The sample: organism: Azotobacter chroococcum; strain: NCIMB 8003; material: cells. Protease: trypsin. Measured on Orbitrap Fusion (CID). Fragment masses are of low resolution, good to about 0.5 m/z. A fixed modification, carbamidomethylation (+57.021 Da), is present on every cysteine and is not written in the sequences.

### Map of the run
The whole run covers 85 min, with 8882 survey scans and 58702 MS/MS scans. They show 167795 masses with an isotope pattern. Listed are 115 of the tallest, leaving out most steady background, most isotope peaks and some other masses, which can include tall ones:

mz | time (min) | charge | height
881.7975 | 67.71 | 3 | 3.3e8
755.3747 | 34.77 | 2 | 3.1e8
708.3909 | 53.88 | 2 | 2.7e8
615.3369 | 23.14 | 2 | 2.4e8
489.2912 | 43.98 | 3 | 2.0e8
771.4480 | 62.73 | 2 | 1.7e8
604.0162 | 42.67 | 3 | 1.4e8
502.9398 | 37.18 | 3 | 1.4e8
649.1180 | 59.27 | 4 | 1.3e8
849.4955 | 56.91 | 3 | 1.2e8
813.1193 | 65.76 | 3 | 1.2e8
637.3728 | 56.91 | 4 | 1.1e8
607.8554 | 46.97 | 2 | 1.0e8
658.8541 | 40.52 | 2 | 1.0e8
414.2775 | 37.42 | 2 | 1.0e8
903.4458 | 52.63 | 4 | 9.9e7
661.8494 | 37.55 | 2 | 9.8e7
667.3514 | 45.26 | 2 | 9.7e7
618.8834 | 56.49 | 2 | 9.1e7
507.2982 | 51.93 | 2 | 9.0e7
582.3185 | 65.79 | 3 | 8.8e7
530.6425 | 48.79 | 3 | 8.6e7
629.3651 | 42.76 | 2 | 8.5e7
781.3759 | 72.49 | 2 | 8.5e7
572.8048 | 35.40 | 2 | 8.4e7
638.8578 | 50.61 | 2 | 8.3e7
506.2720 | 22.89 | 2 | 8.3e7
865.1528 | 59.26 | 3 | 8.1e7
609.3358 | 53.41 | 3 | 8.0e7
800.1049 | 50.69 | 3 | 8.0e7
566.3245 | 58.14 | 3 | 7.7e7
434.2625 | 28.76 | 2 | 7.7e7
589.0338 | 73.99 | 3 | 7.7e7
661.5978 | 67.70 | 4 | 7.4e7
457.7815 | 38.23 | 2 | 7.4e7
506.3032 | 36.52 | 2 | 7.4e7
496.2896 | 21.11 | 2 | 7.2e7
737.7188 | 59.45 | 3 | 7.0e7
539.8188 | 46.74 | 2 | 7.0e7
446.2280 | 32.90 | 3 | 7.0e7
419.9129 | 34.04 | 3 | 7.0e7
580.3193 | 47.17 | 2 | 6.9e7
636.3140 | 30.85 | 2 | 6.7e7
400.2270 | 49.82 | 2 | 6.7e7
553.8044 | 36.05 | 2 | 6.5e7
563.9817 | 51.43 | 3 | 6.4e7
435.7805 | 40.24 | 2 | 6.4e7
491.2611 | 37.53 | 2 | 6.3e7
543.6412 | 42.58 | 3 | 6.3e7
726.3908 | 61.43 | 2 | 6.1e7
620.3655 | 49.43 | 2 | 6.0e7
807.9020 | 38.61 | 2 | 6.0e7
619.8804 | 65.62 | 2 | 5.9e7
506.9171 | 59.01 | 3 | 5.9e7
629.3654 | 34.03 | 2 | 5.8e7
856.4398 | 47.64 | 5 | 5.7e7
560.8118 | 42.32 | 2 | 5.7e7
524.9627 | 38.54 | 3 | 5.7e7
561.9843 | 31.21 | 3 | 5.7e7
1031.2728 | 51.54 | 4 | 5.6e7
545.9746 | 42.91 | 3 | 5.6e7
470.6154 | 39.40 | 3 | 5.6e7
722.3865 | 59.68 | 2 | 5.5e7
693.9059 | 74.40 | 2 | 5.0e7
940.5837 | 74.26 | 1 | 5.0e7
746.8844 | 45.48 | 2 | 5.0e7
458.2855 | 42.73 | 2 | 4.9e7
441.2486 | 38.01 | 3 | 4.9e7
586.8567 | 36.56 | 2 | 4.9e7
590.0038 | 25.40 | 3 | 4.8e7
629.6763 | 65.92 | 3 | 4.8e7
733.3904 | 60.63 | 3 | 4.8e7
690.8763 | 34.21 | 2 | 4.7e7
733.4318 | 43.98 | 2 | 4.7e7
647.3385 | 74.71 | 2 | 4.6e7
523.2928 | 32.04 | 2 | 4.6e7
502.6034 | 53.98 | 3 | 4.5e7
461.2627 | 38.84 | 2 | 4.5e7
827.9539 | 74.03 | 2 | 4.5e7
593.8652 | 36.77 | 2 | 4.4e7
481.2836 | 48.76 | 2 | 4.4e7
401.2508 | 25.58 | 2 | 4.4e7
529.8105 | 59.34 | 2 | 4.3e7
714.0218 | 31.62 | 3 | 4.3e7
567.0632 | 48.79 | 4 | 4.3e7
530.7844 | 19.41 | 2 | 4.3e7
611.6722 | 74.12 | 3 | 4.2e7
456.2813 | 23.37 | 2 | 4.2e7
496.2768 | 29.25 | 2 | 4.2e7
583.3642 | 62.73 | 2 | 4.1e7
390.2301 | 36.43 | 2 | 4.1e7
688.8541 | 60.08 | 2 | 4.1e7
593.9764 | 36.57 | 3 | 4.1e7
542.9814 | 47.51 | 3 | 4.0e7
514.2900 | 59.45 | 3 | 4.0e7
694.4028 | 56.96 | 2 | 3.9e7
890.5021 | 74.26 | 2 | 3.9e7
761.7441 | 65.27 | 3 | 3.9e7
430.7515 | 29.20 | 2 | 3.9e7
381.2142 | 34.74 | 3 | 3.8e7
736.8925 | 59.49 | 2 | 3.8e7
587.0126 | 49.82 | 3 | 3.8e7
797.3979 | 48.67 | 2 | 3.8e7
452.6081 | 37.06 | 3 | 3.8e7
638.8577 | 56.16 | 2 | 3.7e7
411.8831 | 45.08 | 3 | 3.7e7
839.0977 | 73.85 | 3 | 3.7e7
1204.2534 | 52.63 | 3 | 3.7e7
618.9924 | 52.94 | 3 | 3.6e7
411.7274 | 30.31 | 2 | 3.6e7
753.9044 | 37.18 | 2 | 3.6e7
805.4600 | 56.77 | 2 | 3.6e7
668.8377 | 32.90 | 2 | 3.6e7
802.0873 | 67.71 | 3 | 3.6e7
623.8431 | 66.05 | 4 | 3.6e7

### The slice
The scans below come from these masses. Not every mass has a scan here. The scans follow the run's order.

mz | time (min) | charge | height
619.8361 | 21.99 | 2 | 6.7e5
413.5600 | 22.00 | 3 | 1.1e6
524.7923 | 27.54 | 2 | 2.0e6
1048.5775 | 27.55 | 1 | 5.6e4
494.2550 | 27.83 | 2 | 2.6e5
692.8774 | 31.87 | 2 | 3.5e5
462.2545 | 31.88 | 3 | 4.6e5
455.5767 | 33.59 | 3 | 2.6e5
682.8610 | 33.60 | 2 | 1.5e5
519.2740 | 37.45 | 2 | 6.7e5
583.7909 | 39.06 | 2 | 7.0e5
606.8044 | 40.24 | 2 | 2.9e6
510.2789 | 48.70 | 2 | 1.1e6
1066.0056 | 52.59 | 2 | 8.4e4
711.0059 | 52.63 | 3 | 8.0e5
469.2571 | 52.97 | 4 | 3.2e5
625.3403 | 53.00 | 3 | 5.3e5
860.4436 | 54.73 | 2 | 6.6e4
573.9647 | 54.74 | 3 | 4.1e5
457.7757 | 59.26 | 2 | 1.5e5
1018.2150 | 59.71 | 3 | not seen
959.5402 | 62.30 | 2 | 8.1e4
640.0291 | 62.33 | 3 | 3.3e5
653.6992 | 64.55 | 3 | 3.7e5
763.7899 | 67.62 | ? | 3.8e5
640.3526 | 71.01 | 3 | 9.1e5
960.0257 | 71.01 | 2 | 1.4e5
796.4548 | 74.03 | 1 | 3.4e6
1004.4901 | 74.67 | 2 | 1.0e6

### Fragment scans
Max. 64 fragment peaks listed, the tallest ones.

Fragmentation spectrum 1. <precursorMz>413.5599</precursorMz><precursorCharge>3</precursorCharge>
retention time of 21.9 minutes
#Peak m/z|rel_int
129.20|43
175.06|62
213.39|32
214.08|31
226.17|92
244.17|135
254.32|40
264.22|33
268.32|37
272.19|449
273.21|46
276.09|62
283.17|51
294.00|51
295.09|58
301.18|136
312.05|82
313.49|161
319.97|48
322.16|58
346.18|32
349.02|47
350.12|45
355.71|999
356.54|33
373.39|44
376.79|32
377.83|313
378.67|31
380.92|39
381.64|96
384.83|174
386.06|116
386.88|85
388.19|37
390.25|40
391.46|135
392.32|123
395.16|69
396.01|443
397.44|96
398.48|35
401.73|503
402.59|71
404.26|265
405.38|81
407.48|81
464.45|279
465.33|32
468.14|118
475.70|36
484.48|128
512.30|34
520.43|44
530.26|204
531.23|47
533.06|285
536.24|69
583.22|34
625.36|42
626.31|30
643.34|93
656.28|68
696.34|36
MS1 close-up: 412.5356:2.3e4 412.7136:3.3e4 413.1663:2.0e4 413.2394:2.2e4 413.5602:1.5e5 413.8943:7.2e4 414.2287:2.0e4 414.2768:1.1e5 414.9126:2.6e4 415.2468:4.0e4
Sequences that fit: {"SSHGVKLEEPR": "99%"}
Peak assignments:
272.19  y2
530.26  y4
643.34  y5
322.16  y5^2
464.45  y8^2
384.83  y10^3
312.05  b3
468.14  b5
484.48  b9^2
533.06  y9^2 or b10^2
531.23  y4 M+1

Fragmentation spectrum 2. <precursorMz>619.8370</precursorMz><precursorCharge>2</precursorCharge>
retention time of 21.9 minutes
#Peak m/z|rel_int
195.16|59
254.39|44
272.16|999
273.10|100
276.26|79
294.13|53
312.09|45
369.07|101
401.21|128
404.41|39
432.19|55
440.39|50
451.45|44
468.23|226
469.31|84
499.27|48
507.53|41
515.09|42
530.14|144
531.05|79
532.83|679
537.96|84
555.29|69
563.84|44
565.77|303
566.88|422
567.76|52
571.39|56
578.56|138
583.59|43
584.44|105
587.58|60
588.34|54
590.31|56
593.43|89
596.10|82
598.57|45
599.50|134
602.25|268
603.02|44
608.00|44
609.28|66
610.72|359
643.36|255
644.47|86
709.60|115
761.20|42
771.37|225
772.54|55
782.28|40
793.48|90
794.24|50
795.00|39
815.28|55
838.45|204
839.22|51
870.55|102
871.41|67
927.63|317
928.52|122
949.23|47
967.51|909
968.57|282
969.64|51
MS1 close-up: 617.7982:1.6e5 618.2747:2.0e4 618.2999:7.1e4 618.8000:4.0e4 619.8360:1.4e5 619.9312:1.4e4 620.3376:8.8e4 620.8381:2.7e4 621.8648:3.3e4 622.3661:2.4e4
Same neutral mass as scan 1, at another charge and at about the same time. The peaks in common include that scan's b3, b5, y2, y4 and y5.
Sequences that fit: {"SSHGVKLEEPR": "99%"}
Peak assignments:
272.16  y2
401.21  y3
530.14  y4
643.36  y5
771.37  y6
870.55  y7
927.63  y8
312.09  b3
369.07  b4
468.23  b5
838.45  b8
967.51  b9
294.13  b3-H2O
532.83  y9^2 or b10^2
610.72  p-H2O^2
469.31  b5 M+1
644.47  y5 M+1
772.54  y6 M+1
871.41  y7 M+1
928.52  y8 M+1
968.57  b9 M+1

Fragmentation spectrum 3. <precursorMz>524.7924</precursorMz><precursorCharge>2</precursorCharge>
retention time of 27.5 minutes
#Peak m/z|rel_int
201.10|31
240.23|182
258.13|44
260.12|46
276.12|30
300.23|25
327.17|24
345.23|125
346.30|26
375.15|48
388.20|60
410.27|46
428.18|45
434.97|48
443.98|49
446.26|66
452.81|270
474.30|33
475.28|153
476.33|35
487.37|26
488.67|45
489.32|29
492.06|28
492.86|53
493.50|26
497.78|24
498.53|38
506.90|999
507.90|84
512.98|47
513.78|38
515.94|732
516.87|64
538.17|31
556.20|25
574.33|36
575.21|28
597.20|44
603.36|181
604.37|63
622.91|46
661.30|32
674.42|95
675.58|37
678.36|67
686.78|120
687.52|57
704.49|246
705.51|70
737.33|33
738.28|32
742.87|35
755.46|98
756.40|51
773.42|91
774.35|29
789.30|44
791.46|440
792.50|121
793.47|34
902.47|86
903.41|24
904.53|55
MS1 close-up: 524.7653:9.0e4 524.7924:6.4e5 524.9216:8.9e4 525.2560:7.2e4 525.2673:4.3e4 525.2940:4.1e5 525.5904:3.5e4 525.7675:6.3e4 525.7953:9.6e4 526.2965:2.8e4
Sequences that fit: {"GSLSTQSGALK": "99%"}
Peak assignments:
260.12  y2
388.20  y4
475.28  y5
603.36  y6
704.49  y7
791.46  y8
904.53  y9
452.81  y9^2
258.13  b3
345.23  b4
446.26  b5
574.33  b6
661.30  b7
789.30  b9
902.47  b10
773.42  y8-H2O
240.23  b3-H2O
327.17  b4-H2O
428.18  b5-H2O
556.20  b6-H2O
515.94  p-H2O^2
476.33  y5 M+1
604.37  y6 M+1
705.51  y7 M+1
792.50  y8 M+1
903.41  b10 M+1

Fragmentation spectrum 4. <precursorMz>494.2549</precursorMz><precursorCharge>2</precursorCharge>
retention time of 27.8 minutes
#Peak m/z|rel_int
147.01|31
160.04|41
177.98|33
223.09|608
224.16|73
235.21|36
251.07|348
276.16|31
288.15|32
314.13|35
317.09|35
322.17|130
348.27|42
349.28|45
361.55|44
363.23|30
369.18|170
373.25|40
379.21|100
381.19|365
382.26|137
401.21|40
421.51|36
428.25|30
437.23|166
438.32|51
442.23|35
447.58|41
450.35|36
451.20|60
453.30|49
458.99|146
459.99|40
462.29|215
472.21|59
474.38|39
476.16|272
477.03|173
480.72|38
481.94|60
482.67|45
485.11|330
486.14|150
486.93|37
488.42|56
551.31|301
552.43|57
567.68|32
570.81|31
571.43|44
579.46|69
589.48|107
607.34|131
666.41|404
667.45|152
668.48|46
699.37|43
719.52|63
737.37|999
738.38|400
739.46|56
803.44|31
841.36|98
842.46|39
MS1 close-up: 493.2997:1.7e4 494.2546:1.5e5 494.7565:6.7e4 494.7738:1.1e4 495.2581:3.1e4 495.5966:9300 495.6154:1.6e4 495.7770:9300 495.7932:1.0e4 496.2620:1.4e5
Sequences that fit: {"SYADGLPHK": "90%"}
Peak assignments:
147.01  y1
381.19  y3
551.31  y5
276.16  y5^2
666.41  y6
737.37  y7
369.18  y7^2
251.07  b2
322.17  b3
437.23  b4
607.34  b6
841.36  b8
363.23  y3-H2O
476.16  b5-H2O
223.09  a2
485.11  p-H2O^2
438.32  b4 M+1
552.43  y5 M+1
667.45  y6 M+1
738.38  y7 M+1
842.46  b8 M+1

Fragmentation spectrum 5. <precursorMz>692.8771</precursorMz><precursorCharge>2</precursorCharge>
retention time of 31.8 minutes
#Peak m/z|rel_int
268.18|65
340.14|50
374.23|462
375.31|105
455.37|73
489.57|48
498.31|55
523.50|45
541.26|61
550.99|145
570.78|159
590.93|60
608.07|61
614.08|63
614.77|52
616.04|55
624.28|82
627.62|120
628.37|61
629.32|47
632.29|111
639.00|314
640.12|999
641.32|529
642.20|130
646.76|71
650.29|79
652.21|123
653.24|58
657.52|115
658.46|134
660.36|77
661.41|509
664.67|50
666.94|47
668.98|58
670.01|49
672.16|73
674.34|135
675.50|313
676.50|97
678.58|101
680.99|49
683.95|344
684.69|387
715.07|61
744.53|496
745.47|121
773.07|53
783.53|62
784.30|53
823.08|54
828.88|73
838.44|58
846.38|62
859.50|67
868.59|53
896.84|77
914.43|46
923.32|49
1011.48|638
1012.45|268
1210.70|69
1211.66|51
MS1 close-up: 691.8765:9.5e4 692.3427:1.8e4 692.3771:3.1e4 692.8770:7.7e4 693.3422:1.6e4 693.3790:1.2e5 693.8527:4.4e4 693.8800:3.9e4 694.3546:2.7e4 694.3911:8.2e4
Sequences that fit: {"RQQLDAALDAQR": "99%"}
Peak assignments:
374.23  y3
744.53  y7
859.50  y8
550.99  y10^2
783.53  b7
1011.48  b9
268.18  b2-NH3
624.28  b5-NH3
498.31  a4
868.59  a8
683.95  p-H2O^2
684.69  p-NH3^2
375.31  y3 M+1
745.47  y7 M+1
1012.45  b9 M+1

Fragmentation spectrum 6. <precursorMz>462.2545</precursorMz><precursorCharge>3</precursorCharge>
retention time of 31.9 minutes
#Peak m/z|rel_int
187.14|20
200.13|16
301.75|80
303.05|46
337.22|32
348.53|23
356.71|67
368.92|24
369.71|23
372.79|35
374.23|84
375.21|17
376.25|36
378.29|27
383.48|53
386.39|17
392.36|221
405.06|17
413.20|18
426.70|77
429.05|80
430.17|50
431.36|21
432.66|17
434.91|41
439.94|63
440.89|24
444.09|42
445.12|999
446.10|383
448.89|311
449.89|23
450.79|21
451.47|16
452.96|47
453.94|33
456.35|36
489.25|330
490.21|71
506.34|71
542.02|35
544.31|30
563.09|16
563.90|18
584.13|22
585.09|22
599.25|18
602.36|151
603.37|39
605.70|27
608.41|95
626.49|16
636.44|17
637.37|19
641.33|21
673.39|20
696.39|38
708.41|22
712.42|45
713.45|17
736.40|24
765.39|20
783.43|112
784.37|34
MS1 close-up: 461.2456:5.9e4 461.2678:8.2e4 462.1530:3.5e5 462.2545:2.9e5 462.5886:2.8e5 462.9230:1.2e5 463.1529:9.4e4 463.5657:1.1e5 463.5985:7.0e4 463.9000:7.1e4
Sequences that fit: {"RQQLDAALDAQR": "99%"}
Peak assignments:
374.23  y3
489.25  y4
602.36  y5
673.39  y6
337.22  y6^2
372.79  y7^2
641.33  b5
712.42  b6
356.71  b6^2
783.43  b7
392.36  b7^2
448.89  b8^2
506.34  b9^2
375.21  y3 M+1
490.21  y4 M+1
603.37  y5 M+1
713.45  b6 M+1
784.37  b7 M+1

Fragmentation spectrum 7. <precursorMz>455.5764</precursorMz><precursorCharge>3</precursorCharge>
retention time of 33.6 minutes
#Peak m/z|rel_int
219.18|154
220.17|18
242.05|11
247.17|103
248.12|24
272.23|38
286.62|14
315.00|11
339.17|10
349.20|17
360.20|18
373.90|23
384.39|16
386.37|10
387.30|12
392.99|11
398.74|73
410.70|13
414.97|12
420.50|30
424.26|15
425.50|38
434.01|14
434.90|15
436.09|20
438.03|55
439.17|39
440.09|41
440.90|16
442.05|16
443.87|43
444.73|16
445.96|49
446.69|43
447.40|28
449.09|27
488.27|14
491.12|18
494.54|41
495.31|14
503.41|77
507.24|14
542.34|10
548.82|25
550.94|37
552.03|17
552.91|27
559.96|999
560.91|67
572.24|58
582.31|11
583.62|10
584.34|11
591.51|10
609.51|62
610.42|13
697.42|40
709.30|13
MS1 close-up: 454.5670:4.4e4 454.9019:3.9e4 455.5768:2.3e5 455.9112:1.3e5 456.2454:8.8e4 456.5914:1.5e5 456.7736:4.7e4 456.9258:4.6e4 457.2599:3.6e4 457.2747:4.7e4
Sequences that fit: {"FVLQGTQGSYHK": "99%"}
Peak assignments:
447.40  y3
503.41  y9^2
559.96  y10^2
609.51  y11^2
247.17  b2
219.18  a2

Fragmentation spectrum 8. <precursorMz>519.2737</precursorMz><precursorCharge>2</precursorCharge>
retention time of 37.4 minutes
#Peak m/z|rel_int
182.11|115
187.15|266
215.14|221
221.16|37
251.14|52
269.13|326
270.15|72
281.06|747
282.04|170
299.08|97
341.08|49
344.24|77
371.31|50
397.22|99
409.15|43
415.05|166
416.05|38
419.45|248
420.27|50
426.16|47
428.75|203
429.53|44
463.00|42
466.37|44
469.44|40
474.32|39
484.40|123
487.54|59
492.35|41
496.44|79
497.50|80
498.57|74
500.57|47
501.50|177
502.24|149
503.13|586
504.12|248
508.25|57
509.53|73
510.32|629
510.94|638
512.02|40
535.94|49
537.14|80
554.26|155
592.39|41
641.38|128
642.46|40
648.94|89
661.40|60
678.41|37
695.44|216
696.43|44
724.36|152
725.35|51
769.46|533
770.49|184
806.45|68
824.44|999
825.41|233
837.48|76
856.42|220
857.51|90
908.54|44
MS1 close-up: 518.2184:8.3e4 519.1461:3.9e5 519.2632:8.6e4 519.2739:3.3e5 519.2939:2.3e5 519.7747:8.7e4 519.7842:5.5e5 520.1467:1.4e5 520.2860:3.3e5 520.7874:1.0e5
Sequences that fit: {"LREELQSY": "99%"}
Peak assignments:
182.11  y1
269.13  y2
397.22  y3
641.38  b5
769.46  b6
856.42  b7
428.75  b7^2
251.14  y2-H2O
492.35  y4-H2O
371.31  a3
642.46  b5 M+1
770.49  b6 M+1
857.51  b7 M+1

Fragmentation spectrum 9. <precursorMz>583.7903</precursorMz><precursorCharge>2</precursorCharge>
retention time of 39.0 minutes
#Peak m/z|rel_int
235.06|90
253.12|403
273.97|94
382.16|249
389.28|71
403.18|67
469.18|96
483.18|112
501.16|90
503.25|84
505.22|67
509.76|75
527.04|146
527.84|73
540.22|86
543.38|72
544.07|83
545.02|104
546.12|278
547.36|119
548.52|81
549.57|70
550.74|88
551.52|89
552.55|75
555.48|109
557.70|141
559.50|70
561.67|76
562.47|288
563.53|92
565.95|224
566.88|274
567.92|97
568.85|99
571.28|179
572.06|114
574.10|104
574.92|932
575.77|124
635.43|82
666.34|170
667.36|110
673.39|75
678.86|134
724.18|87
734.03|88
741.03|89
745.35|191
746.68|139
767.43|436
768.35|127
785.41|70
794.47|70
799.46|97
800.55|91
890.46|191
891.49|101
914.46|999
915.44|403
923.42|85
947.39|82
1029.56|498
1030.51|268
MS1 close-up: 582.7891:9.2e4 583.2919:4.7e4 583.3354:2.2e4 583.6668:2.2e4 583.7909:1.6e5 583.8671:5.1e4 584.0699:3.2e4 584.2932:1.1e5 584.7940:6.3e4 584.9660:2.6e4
Sequences that fit: {"HDFTYNLTR": "99%"}
Peak assignments:
389.28  y3
503.25  y4
666.34  y5
767.43  y6
914.46  y7
1029.56  y8
253.12  b2
501.16  b4
235.06  b2-H2O
382.16  b3-H2O
483.18  b4-H2O
574.92  p-H2O^2
768.35  y6 M+1
915.44  y7 M+1
1030.51  y8 M+1

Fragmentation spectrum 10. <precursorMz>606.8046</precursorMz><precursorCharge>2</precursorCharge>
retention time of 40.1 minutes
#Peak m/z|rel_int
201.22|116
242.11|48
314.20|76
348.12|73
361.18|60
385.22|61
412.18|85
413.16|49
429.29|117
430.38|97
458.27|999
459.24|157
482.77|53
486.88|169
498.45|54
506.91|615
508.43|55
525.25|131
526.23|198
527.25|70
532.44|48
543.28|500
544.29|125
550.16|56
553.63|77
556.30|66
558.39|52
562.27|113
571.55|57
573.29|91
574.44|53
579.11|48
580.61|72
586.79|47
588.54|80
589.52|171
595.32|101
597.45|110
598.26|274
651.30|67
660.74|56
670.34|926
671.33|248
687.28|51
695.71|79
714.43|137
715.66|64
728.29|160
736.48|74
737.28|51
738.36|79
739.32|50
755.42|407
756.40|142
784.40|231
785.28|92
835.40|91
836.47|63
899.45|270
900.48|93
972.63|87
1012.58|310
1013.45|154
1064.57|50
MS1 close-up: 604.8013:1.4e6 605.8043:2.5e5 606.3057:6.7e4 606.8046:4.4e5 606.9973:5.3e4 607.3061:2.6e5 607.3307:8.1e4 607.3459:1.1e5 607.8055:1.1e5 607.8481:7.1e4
Sequences that fit: {"TVLDNPDPRDA": "99%"}
Peak assignments:
361.18  y3
458.27  y4
573.29  y5
670.34  y6
784.40  y7
899.45  y8
1012.58  y9
506.91  y9^2
201.22  b2
314.20  b3
429.29  b4
543.28  b5
755.42  b7
525.25  b5-H2O
526.23  b5-NH3
738.36  b7-NH3
835.40  b8-NH3
459.24  y4 M+1
527.25  b5-NH3 M+1
544.29  b5 M+1
671.33  y6 M+1
756.40  b7 M+1
785.28  y7 M+1
836.47  b8-NH3 M+1
900.48  y8 M+1
1013.45  y9 M+1

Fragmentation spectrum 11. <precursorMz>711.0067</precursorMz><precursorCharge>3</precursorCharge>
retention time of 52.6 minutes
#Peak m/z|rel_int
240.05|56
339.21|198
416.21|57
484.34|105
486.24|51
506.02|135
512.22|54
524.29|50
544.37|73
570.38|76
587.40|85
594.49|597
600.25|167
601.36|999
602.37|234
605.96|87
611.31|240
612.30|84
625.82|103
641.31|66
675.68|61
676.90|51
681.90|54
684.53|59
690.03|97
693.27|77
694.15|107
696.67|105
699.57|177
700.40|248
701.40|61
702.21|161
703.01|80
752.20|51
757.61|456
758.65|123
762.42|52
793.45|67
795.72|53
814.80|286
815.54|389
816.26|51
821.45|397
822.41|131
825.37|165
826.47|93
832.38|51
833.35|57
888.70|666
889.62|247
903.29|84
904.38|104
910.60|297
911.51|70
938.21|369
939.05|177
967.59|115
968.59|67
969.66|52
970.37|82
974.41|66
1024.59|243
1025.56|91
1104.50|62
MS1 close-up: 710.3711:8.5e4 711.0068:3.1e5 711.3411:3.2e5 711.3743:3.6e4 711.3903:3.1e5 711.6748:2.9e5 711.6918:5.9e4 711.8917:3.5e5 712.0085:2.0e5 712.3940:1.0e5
Sequences that fit: {"QQVFDTMAAEGKDVSAYDR": "99%"}
Peak assignments:
524.29  y4
611.31  y5
825.37  y7
506.02  y9^2
570.38  y10^2
605.96  y11^2
641.31  y12^2
757.61  y14^2
814.80  y15^2
888.70  y16^2
938.21  y17^2
625.82  y17^3
693.27  y6-NH3
240.05  b2-NH3
339.21  b3-NH3
486.24  b4-NH3
600.25  b5-H2O
601.36  b5-NH3
832.38  b7-H2O
833.35  b7-NH3
903.29  b8-H2O
904.38  b8-NH3
974.41  b9-H2O
1104.50  b10-NH3
702.21  b6-NH3 or b13-H2O^2
602.37  b5-NH3 M+1
612.30  y5 M+1
826.47  y7 M+1

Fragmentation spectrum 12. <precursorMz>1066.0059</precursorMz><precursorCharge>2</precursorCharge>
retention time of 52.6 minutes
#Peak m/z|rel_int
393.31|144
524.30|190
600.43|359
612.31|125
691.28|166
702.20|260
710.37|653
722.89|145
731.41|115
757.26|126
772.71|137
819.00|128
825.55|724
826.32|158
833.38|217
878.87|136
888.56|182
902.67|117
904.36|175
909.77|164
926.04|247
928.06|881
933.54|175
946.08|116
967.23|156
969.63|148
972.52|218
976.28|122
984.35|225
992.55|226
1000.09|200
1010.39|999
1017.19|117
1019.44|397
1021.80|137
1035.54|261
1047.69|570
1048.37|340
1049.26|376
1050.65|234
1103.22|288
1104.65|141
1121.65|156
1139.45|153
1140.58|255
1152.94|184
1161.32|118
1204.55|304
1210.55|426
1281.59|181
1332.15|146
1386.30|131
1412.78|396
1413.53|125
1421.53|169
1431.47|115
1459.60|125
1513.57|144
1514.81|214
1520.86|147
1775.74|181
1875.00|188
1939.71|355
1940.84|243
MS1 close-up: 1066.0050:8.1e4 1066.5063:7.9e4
The same neutral mass as scan 11, at another charge and at about the same time. The peaks in common include that scan's y4, y7 and y16^2.
Sequences that fit: {"QQVFDTMAAEGKDVSAYDR": "99%"}
Peak assignments:
524.30  y4
710.37  y6
825.55  y7
1010.39  y9
1139.45  y10
1210.55  y11
1281.59  y12
1412.78  y13
1513.57  y14
1775.74  y16
888.56  y16^2
1875.00  y17
992.55  b9
1421.53  b13
1520.86  b14
600.43  b5-H2O
833.38  b7-NH3
904.36  b8-NH3
1104.65  b10-NH3
691.28  a6
1121.65  b10 or y10-H2O

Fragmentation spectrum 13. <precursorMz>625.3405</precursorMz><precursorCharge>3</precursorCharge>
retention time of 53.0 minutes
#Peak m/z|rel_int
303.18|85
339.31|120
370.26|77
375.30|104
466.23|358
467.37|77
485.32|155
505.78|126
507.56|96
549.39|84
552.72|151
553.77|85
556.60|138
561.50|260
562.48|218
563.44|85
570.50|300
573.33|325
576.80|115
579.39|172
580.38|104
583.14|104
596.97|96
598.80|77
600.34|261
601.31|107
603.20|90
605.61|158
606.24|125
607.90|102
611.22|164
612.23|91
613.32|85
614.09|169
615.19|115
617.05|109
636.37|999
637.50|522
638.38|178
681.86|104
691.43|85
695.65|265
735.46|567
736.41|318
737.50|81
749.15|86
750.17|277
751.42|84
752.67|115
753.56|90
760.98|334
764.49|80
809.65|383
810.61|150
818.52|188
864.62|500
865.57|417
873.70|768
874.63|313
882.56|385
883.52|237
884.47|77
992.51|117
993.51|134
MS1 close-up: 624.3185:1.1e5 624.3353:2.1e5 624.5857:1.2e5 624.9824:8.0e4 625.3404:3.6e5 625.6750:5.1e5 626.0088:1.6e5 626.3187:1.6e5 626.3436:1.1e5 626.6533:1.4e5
Sequences that fit: {"KQIDDYTKFVGIYGAR": "99%"}
Peak assignments:
303.18  y3
466.23  y4
579.39  y5
636.37  y6
735.46  y7
882.56  y8
505.78  y9^2
556.60  y10^2
695.65  y12^2
809.65  y14^2
873.70  y15^2
370.26  b3
485.32  b4
600.34  b5
992.51  b8
570.50  b9^2
601.31  b5 M+1
637.50  y6 M+1
736.41  y7 M+1
883.52  y8 M+1

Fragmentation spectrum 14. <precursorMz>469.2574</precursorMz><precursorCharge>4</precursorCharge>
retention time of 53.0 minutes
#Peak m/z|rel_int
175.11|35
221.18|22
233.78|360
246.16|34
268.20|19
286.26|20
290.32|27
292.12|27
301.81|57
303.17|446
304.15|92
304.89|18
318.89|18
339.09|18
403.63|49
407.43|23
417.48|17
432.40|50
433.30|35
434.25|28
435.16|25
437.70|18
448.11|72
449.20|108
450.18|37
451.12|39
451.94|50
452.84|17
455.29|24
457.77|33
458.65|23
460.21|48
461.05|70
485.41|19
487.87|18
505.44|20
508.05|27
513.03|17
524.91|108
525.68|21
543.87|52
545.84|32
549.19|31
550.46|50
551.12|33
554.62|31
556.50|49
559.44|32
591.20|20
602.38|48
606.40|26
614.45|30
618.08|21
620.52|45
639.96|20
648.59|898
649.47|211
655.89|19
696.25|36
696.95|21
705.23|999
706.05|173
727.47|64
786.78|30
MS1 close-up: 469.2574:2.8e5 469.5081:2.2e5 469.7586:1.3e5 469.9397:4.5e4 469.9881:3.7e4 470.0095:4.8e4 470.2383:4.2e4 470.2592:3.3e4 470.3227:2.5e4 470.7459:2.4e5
Sequences that fit: {"KQIDDYTKFVGIYGAR": "99%"}
Peak assignments:
175.11  y1
246.16  y2
303.17  y3
233.78  y4^2
556.50  y10^2
648.59  b11^2
705.23  b12^2
524.91  b13^3
449.20  y4-NH3
450.18  y4-NH3 M+1

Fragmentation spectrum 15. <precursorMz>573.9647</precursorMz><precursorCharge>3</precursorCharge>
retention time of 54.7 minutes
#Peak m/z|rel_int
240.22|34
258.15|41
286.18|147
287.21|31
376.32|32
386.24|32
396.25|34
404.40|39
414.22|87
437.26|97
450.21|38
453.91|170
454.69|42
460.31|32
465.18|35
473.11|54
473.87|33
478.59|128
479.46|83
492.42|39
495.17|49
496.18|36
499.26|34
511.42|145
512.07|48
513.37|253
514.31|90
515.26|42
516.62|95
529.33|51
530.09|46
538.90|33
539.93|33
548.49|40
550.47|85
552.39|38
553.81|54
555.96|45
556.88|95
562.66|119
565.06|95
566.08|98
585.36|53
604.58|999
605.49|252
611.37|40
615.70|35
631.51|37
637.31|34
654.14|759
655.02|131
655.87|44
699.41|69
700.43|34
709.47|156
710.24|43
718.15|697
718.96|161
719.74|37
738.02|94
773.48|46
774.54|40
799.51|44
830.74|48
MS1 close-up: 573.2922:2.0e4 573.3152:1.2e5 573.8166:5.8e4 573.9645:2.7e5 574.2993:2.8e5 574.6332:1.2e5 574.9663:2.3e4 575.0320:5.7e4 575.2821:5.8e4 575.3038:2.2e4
Sequences that fit: {"DGLQVWDVHGNPVQR": "99%"}
Peak assignments:
499.26  y4
404.40  y7^2
453.91  y8^2
511.42  y9^2
604.58  y10^2
654.14  y11^2
718.15  y12^2
286.18  b3
414.22  b4
513.37  b5
699.41  b6
258.15  a3
514.31  b5 M+1
700.43  b6 M+1

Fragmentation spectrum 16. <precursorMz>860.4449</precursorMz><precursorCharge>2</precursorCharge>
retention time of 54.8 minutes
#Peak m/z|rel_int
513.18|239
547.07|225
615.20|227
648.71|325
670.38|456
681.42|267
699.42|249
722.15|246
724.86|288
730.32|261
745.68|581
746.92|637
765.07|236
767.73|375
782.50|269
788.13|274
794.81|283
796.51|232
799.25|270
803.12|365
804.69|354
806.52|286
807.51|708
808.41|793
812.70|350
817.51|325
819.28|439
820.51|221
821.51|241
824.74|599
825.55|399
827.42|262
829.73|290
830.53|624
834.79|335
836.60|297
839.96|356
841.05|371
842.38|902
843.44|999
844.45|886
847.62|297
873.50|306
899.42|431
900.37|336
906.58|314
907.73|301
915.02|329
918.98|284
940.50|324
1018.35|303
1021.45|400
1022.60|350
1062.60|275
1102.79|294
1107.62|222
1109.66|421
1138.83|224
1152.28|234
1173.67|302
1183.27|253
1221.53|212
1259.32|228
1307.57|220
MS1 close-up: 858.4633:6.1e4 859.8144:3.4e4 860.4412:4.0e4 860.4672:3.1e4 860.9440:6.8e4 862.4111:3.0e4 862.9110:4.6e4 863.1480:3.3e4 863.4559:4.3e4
Sequences that fit: {"DGLQVWDVHGNPVQR": "90%"}
Peak assignments:
670.38  y6
807.51  y7
906.58  y8
1021.45  y9
803.12  y14^2
513.18  b5
699.42  b6
1107.62  b10
1221.53  b11
681.42  b6-H2O
796.51  b7-H2O

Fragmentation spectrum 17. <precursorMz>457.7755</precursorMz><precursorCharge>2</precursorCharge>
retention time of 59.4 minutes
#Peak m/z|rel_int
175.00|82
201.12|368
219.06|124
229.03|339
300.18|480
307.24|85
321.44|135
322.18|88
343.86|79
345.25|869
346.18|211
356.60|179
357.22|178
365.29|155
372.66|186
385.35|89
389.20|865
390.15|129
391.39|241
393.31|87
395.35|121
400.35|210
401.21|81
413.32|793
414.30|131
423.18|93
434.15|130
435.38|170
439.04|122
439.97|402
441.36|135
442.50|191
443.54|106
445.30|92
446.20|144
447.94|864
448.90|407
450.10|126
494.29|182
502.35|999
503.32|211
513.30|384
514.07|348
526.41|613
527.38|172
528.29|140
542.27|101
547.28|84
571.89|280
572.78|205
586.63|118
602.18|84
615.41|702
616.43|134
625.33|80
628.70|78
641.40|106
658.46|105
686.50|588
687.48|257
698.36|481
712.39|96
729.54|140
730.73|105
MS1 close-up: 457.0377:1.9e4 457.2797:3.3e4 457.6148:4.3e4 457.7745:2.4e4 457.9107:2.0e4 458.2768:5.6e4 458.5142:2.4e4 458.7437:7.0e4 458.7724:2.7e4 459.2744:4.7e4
Sequences that fit: {"DLALIVDR": "75%", "DLALLVDR": "25%"}
Peak assignments, taking the likeliest candidate:
389.20  y3
502.35  y4
615.41  y5
686.50  y6
343.86  y6^2
400.35  y7^2
229.03  b2
300.18  b3
413.32  b4
526.41  b5
625.33  b6
201.12  a2
390.15  y3 M+1
414.30  b4 M+1
503.32  y4 M+1
527.38  b5 M+1
616.43  y5 M+1
687.48  y6 M+1

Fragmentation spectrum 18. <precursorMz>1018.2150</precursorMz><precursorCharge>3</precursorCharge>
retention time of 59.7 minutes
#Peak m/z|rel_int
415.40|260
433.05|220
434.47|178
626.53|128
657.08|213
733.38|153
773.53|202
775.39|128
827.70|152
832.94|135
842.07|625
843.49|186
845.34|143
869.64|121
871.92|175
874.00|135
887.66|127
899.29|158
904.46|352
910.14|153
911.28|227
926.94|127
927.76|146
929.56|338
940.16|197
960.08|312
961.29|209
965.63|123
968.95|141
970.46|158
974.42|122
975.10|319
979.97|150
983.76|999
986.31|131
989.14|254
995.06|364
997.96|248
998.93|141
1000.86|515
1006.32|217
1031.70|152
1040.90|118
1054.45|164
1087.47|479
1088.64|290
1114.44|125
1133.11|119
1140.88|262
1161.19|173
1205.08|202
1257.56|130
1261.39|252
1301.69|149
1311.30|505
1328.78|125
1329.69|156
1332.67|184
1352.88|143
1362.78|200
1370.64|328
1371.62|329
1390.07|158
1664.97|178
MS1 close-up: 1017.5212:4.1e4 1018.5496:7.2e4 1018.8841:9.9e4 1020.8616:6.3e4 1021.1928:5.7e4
Sequences that fit: {"KQPGAQSTQDSELPSGLQLGTGVQIVGTQK": "90%"}
Peak assignments:
433.05  y4
773.53  y7
929.56  y9
1087.47  y11
1328.78  y13
842.07  y17^2
1257.56  b12
1370.64  b13
926.94  b18^2
983.76  b19^2
1140.88  b23^2
1205.08  b24^2
1261.39  b25^2
1301.69  b26-H2O^2
1088.64  y11 M+1
1371.62  b13 M+1

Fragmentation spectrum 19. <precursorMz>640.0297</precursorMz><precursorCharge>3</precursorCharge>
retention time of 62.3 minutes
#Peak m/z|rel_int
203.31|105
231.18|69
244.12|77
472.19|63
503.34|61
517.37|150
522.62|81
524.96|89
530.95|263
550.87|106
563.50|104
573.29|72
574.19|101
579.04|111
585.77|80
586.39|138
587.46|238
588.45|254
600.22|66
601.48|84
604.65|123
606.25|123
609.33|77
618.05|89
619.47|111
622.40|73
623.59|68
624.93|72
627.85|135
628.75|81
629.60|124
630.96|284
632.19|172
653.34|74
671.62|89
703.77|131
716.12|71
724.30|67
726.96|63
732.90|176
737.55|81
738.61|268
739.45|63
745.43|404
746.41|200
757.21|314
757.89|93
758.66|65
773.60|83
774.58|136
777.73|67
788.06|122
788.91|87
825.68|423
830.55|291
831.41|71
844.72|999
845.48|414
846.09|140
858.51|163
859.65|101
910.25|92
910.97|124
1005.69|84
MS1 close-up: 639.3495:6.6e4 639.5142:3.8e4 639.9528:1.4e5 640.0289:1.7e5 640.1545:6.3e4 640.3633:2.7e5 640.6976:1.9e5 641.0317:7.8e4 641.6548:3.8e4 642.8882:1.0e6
Sequences that fit: {"VMLQKGQQFILDAALDK": "99%"}
Peak assignments:
517.37  y5
745.43  y7
858.51  y8
1005.69  y9
503.34  y9^2
724.30  y13^2
788.06  y14^2
844.72  y15^2
563.50  y15^3
910.25  y16^2
231.18  b2
472.19  b4
600.22  b5
530.95  b9^2
587.46  b10^2
244.12  y2-H2O
622.40  y11-H2O^2
746.41  y7 M+1
859.65  y8 M+1

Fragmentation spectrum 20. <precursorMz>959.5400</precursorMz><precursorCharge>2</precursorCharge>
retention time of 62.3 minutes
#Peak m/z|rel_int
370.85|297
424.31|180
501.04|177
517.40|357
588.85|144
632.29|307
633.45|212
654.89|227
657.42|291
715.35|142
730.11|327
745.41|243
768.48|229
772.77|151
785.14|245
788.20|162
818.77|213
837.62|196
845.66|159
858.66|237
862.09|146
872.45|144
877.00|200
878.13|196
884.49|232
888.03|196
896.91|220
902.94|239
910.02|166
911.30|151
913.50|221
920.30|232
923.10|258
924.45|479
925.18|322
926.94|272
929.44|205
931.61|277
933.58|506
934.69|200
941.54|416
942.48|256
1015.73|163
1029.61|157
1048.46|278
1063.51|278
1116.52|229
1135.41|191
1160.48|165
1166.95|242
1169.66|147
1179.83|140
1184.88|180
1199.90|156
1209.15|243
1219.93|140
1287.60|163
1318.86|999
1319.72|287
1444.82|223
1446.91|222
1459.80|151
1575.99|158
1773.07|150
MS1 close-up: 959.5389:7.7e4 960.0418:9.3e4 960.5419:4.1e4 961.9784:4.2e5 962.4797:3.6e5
The same neutral mass as scan 19, at another charge and at about the same time. Recurring here: scan 19's y5, y7, y8, y14^2 and y16^2.
Sequences that fit: {"VMLQKGQQFILDAALDK": "99%"}
Peak assignments:
517.40  y5
632.29  y6
745.41  y7
858.66  y8
1318.86  y12
1446.91  y13
788.20  y14^2
910.02  y16^2
657.42  b6
913.50  b8
768.48  b7-NH3
1319.72  y12 M+1

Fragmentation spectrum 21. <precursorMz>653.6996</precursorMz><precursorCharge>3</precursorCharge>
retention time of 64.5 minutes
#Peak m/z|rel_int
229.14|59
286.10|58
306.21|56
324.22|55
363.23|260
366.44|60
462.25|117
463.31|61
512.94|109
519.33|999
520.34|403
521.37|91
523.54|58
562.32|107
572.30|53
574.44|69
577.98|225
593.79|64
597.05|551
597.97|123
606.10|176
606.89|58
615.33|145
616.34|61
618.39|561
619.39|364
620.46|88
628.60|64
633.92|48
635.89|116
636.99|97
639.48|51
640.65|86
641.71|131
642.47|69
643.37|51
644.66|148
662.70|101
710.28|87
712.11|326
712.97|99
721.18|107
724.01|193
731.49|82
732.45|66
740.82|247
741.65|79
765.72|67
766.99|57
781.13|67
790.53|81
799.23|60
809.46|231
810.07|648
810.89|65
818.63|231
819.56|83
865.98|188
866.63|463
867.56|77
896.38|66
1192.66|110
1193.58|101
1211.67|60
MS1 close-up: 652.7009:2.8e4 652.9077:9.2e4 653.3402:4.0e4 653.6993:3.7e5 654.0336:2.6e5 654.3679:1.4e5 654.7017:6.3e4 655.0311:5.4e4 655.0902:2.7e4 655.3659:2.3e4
Sequences that fit: {"EVIGDTDIAKVSIVGVGMR": "98%"}
Peak assignments:
306.21  y2
363.23  y3
462.25  y4
519.33  y5
618.39  y6
731.49  y7
366.44  y7^2
523.54  y10^2
781.13  y15^2
809.46  y16^2
865.98  y17^2
577.98  y17^3
229.14  b2
721.18  b14^2
799.23  b16^2
324.22  b3-H2O
896.38  b9-H2O
512.94  b10-H2O^2
562.32  b11-H2O^2
1211.67  b12-NH3
606.10  b12-H2O^2
712.11  b14-H2O^2
818.63  y8 or b17-H2O^2
520.34  y5 M+1

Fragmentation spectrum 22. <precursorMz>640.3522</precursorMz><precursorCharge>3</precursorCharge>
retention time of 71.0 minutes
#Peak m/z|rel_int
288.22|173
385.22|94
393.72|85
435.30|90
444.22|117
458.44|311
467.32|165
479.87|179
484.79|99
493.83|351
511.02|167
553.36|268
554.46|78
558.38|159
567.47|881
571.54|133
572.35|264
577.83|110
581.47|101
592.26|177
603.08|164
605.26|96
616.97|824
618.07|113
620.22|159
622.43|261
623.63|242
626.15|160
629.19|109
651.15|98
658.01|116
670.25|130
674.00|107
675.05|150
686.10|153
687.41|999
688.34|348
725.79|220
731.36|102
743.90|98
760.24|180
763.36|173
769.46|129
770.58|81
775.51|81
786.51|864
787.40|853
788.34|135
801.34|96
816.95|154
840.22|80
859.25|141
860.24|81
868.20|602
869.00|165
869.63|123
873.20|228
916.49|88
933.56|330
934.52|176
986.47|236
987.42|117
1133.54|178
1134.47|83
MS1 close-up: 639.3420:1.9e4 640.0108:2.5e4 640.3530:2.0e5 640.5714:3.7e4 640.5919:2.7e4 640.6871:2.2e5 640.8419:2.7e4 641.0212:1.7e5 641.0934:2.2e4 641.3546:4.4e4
Sequences that fit: {"AIGDRLTCVFVDNGLLR": "99%"}
Peak assignments:
288.22  y2
458.44  y4
572.35  y5
687.41  y6
786.51  y7
393.72  y7^2
933.56  y8
467.32  y8^2
868.20  y15^2
444.22  b8^2
986.47  b9
493.83  b9^2
1133.54  b10
567.47  b10^2
616.97  b11^2
731.36  b13^2
760.24  b14^2
873.20  b16^2
769.46  y7-NH3
484.79  b9-H2O^2
688.34  y6 M+1
770.58  y7-NH3 M+1
934.52  y8 M+1
987.42  b9 M+1
1134.47  b10 M+1

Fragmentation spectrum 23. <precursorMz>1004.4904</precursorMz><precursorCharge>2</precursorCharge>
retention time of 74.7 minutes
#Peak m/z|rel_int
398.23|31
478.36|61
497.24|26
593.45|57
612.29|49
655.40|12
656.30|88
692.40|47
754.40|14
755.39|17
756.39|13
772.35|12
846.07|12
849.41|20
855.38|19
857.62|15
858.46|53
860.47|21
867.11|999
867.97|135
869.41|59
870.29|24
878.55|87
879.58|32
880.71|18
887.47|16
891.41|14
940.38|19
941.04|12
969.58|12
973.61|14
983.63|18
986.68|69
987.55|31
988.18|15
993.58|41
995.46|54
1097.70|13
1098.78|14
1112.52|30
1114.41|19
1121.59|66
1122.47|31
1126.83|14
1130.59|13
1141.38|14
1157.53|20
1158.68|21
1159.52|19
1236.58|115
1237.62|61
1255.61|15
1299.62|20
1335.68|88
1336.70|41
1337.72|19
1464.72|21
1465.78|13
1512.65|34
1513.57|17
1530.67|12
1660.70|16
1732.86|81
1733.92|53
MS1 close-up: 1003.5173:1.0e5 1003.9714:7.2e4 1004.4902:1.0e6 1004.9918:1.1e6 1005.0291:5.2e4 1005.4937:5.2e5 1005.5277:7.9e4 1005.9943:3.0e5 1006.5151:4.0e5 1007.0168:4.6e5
Sequences that fit: {"QFPGNEVDQDWVDFLAK": "99%"}
Peak assignments:
478.36  y4
593.45  y5
692.40  y6
878.55  y7
993.58  y8
497.24  y8^2
1121.59  y9
1236.58  y10
1335.68  y11
1464.72  y12
1732.86  y15
867.11  y15^2
887.47  b8
1530.67  b13
860.47  y7-H2O
656.30  b6-NH3
755.39  b7-NH3
869.41  b8-H2O
1112.52  b10-H2O
1299.62  b11-NH3
1512.65  b13-H2O
995.46  p-H2O^2
870.29  b8-H2O M+1
879.58  y7 M+1
1122.47  y9 M+1
1237.62  y10 M+1
1336.70  y11 M+1
1465.78  y12 M+1
1733.92  y15 M+1

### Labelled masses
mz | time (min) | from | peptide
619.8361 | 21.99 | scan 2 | SSHGVKLEEPR
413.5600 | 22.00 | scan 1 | SSHGVKLEEPR
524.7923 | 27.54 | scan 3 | GSLSTQSGALK
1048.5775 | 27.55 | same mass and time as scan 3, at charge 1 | GSLSTQSGALK
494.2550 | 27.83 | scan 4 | SYADGLPHK
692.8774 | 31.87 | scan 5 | RQQLDAALDAQR
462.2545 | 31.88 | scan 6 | RQQLDAALDAQR
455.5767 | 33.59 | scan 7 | FVLQGTQGSYHK
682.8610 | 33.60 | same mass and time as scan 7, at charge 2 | FVLQGTQGSYHK
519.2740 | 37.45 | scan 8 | LREELQSY
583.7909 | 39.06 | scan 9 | HDFTYNLTR
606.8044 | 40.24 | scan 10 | TVLDNPDPRDA
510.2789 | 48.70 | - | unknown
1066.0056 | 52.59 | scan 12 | QQVFDTMAAEGKDVSAYDR
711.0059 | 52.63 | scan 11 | QQVFDTMAAEGKDVSAYDR
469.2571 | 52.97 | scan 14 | KQIDDYTKFVGIYGAR
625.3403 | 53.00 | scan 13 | KQIDDYTKFVGIYGAR
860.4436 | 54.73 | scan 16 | DGLQVWDVHGNPVQR
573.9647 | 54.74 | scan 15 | DGLQVWDVHGNPVQR
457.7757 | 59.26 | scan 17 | DLALIVDR (I or L uncertain)
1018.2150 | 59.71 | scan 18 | KQPGAQSTQDSELPSGLQLGTGVQIVGTQK
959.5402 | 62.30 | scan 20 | VMLQKGQQFILDAALDK
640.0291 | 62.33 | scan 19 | VMLQKGQQFILDAALDK
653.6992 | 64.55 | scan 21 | EVIGDTDIAKVSIVGVGMR
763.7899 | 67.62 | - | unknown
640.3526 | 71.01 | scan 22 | AIGDRLTCVFVDNGLLR
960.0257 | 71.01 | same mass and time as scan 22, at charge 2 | AIGDRLTCVFVDNGLLR
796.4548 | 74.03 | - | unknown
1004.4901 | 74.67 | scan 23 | QFPGNEVDQDWVDFLAK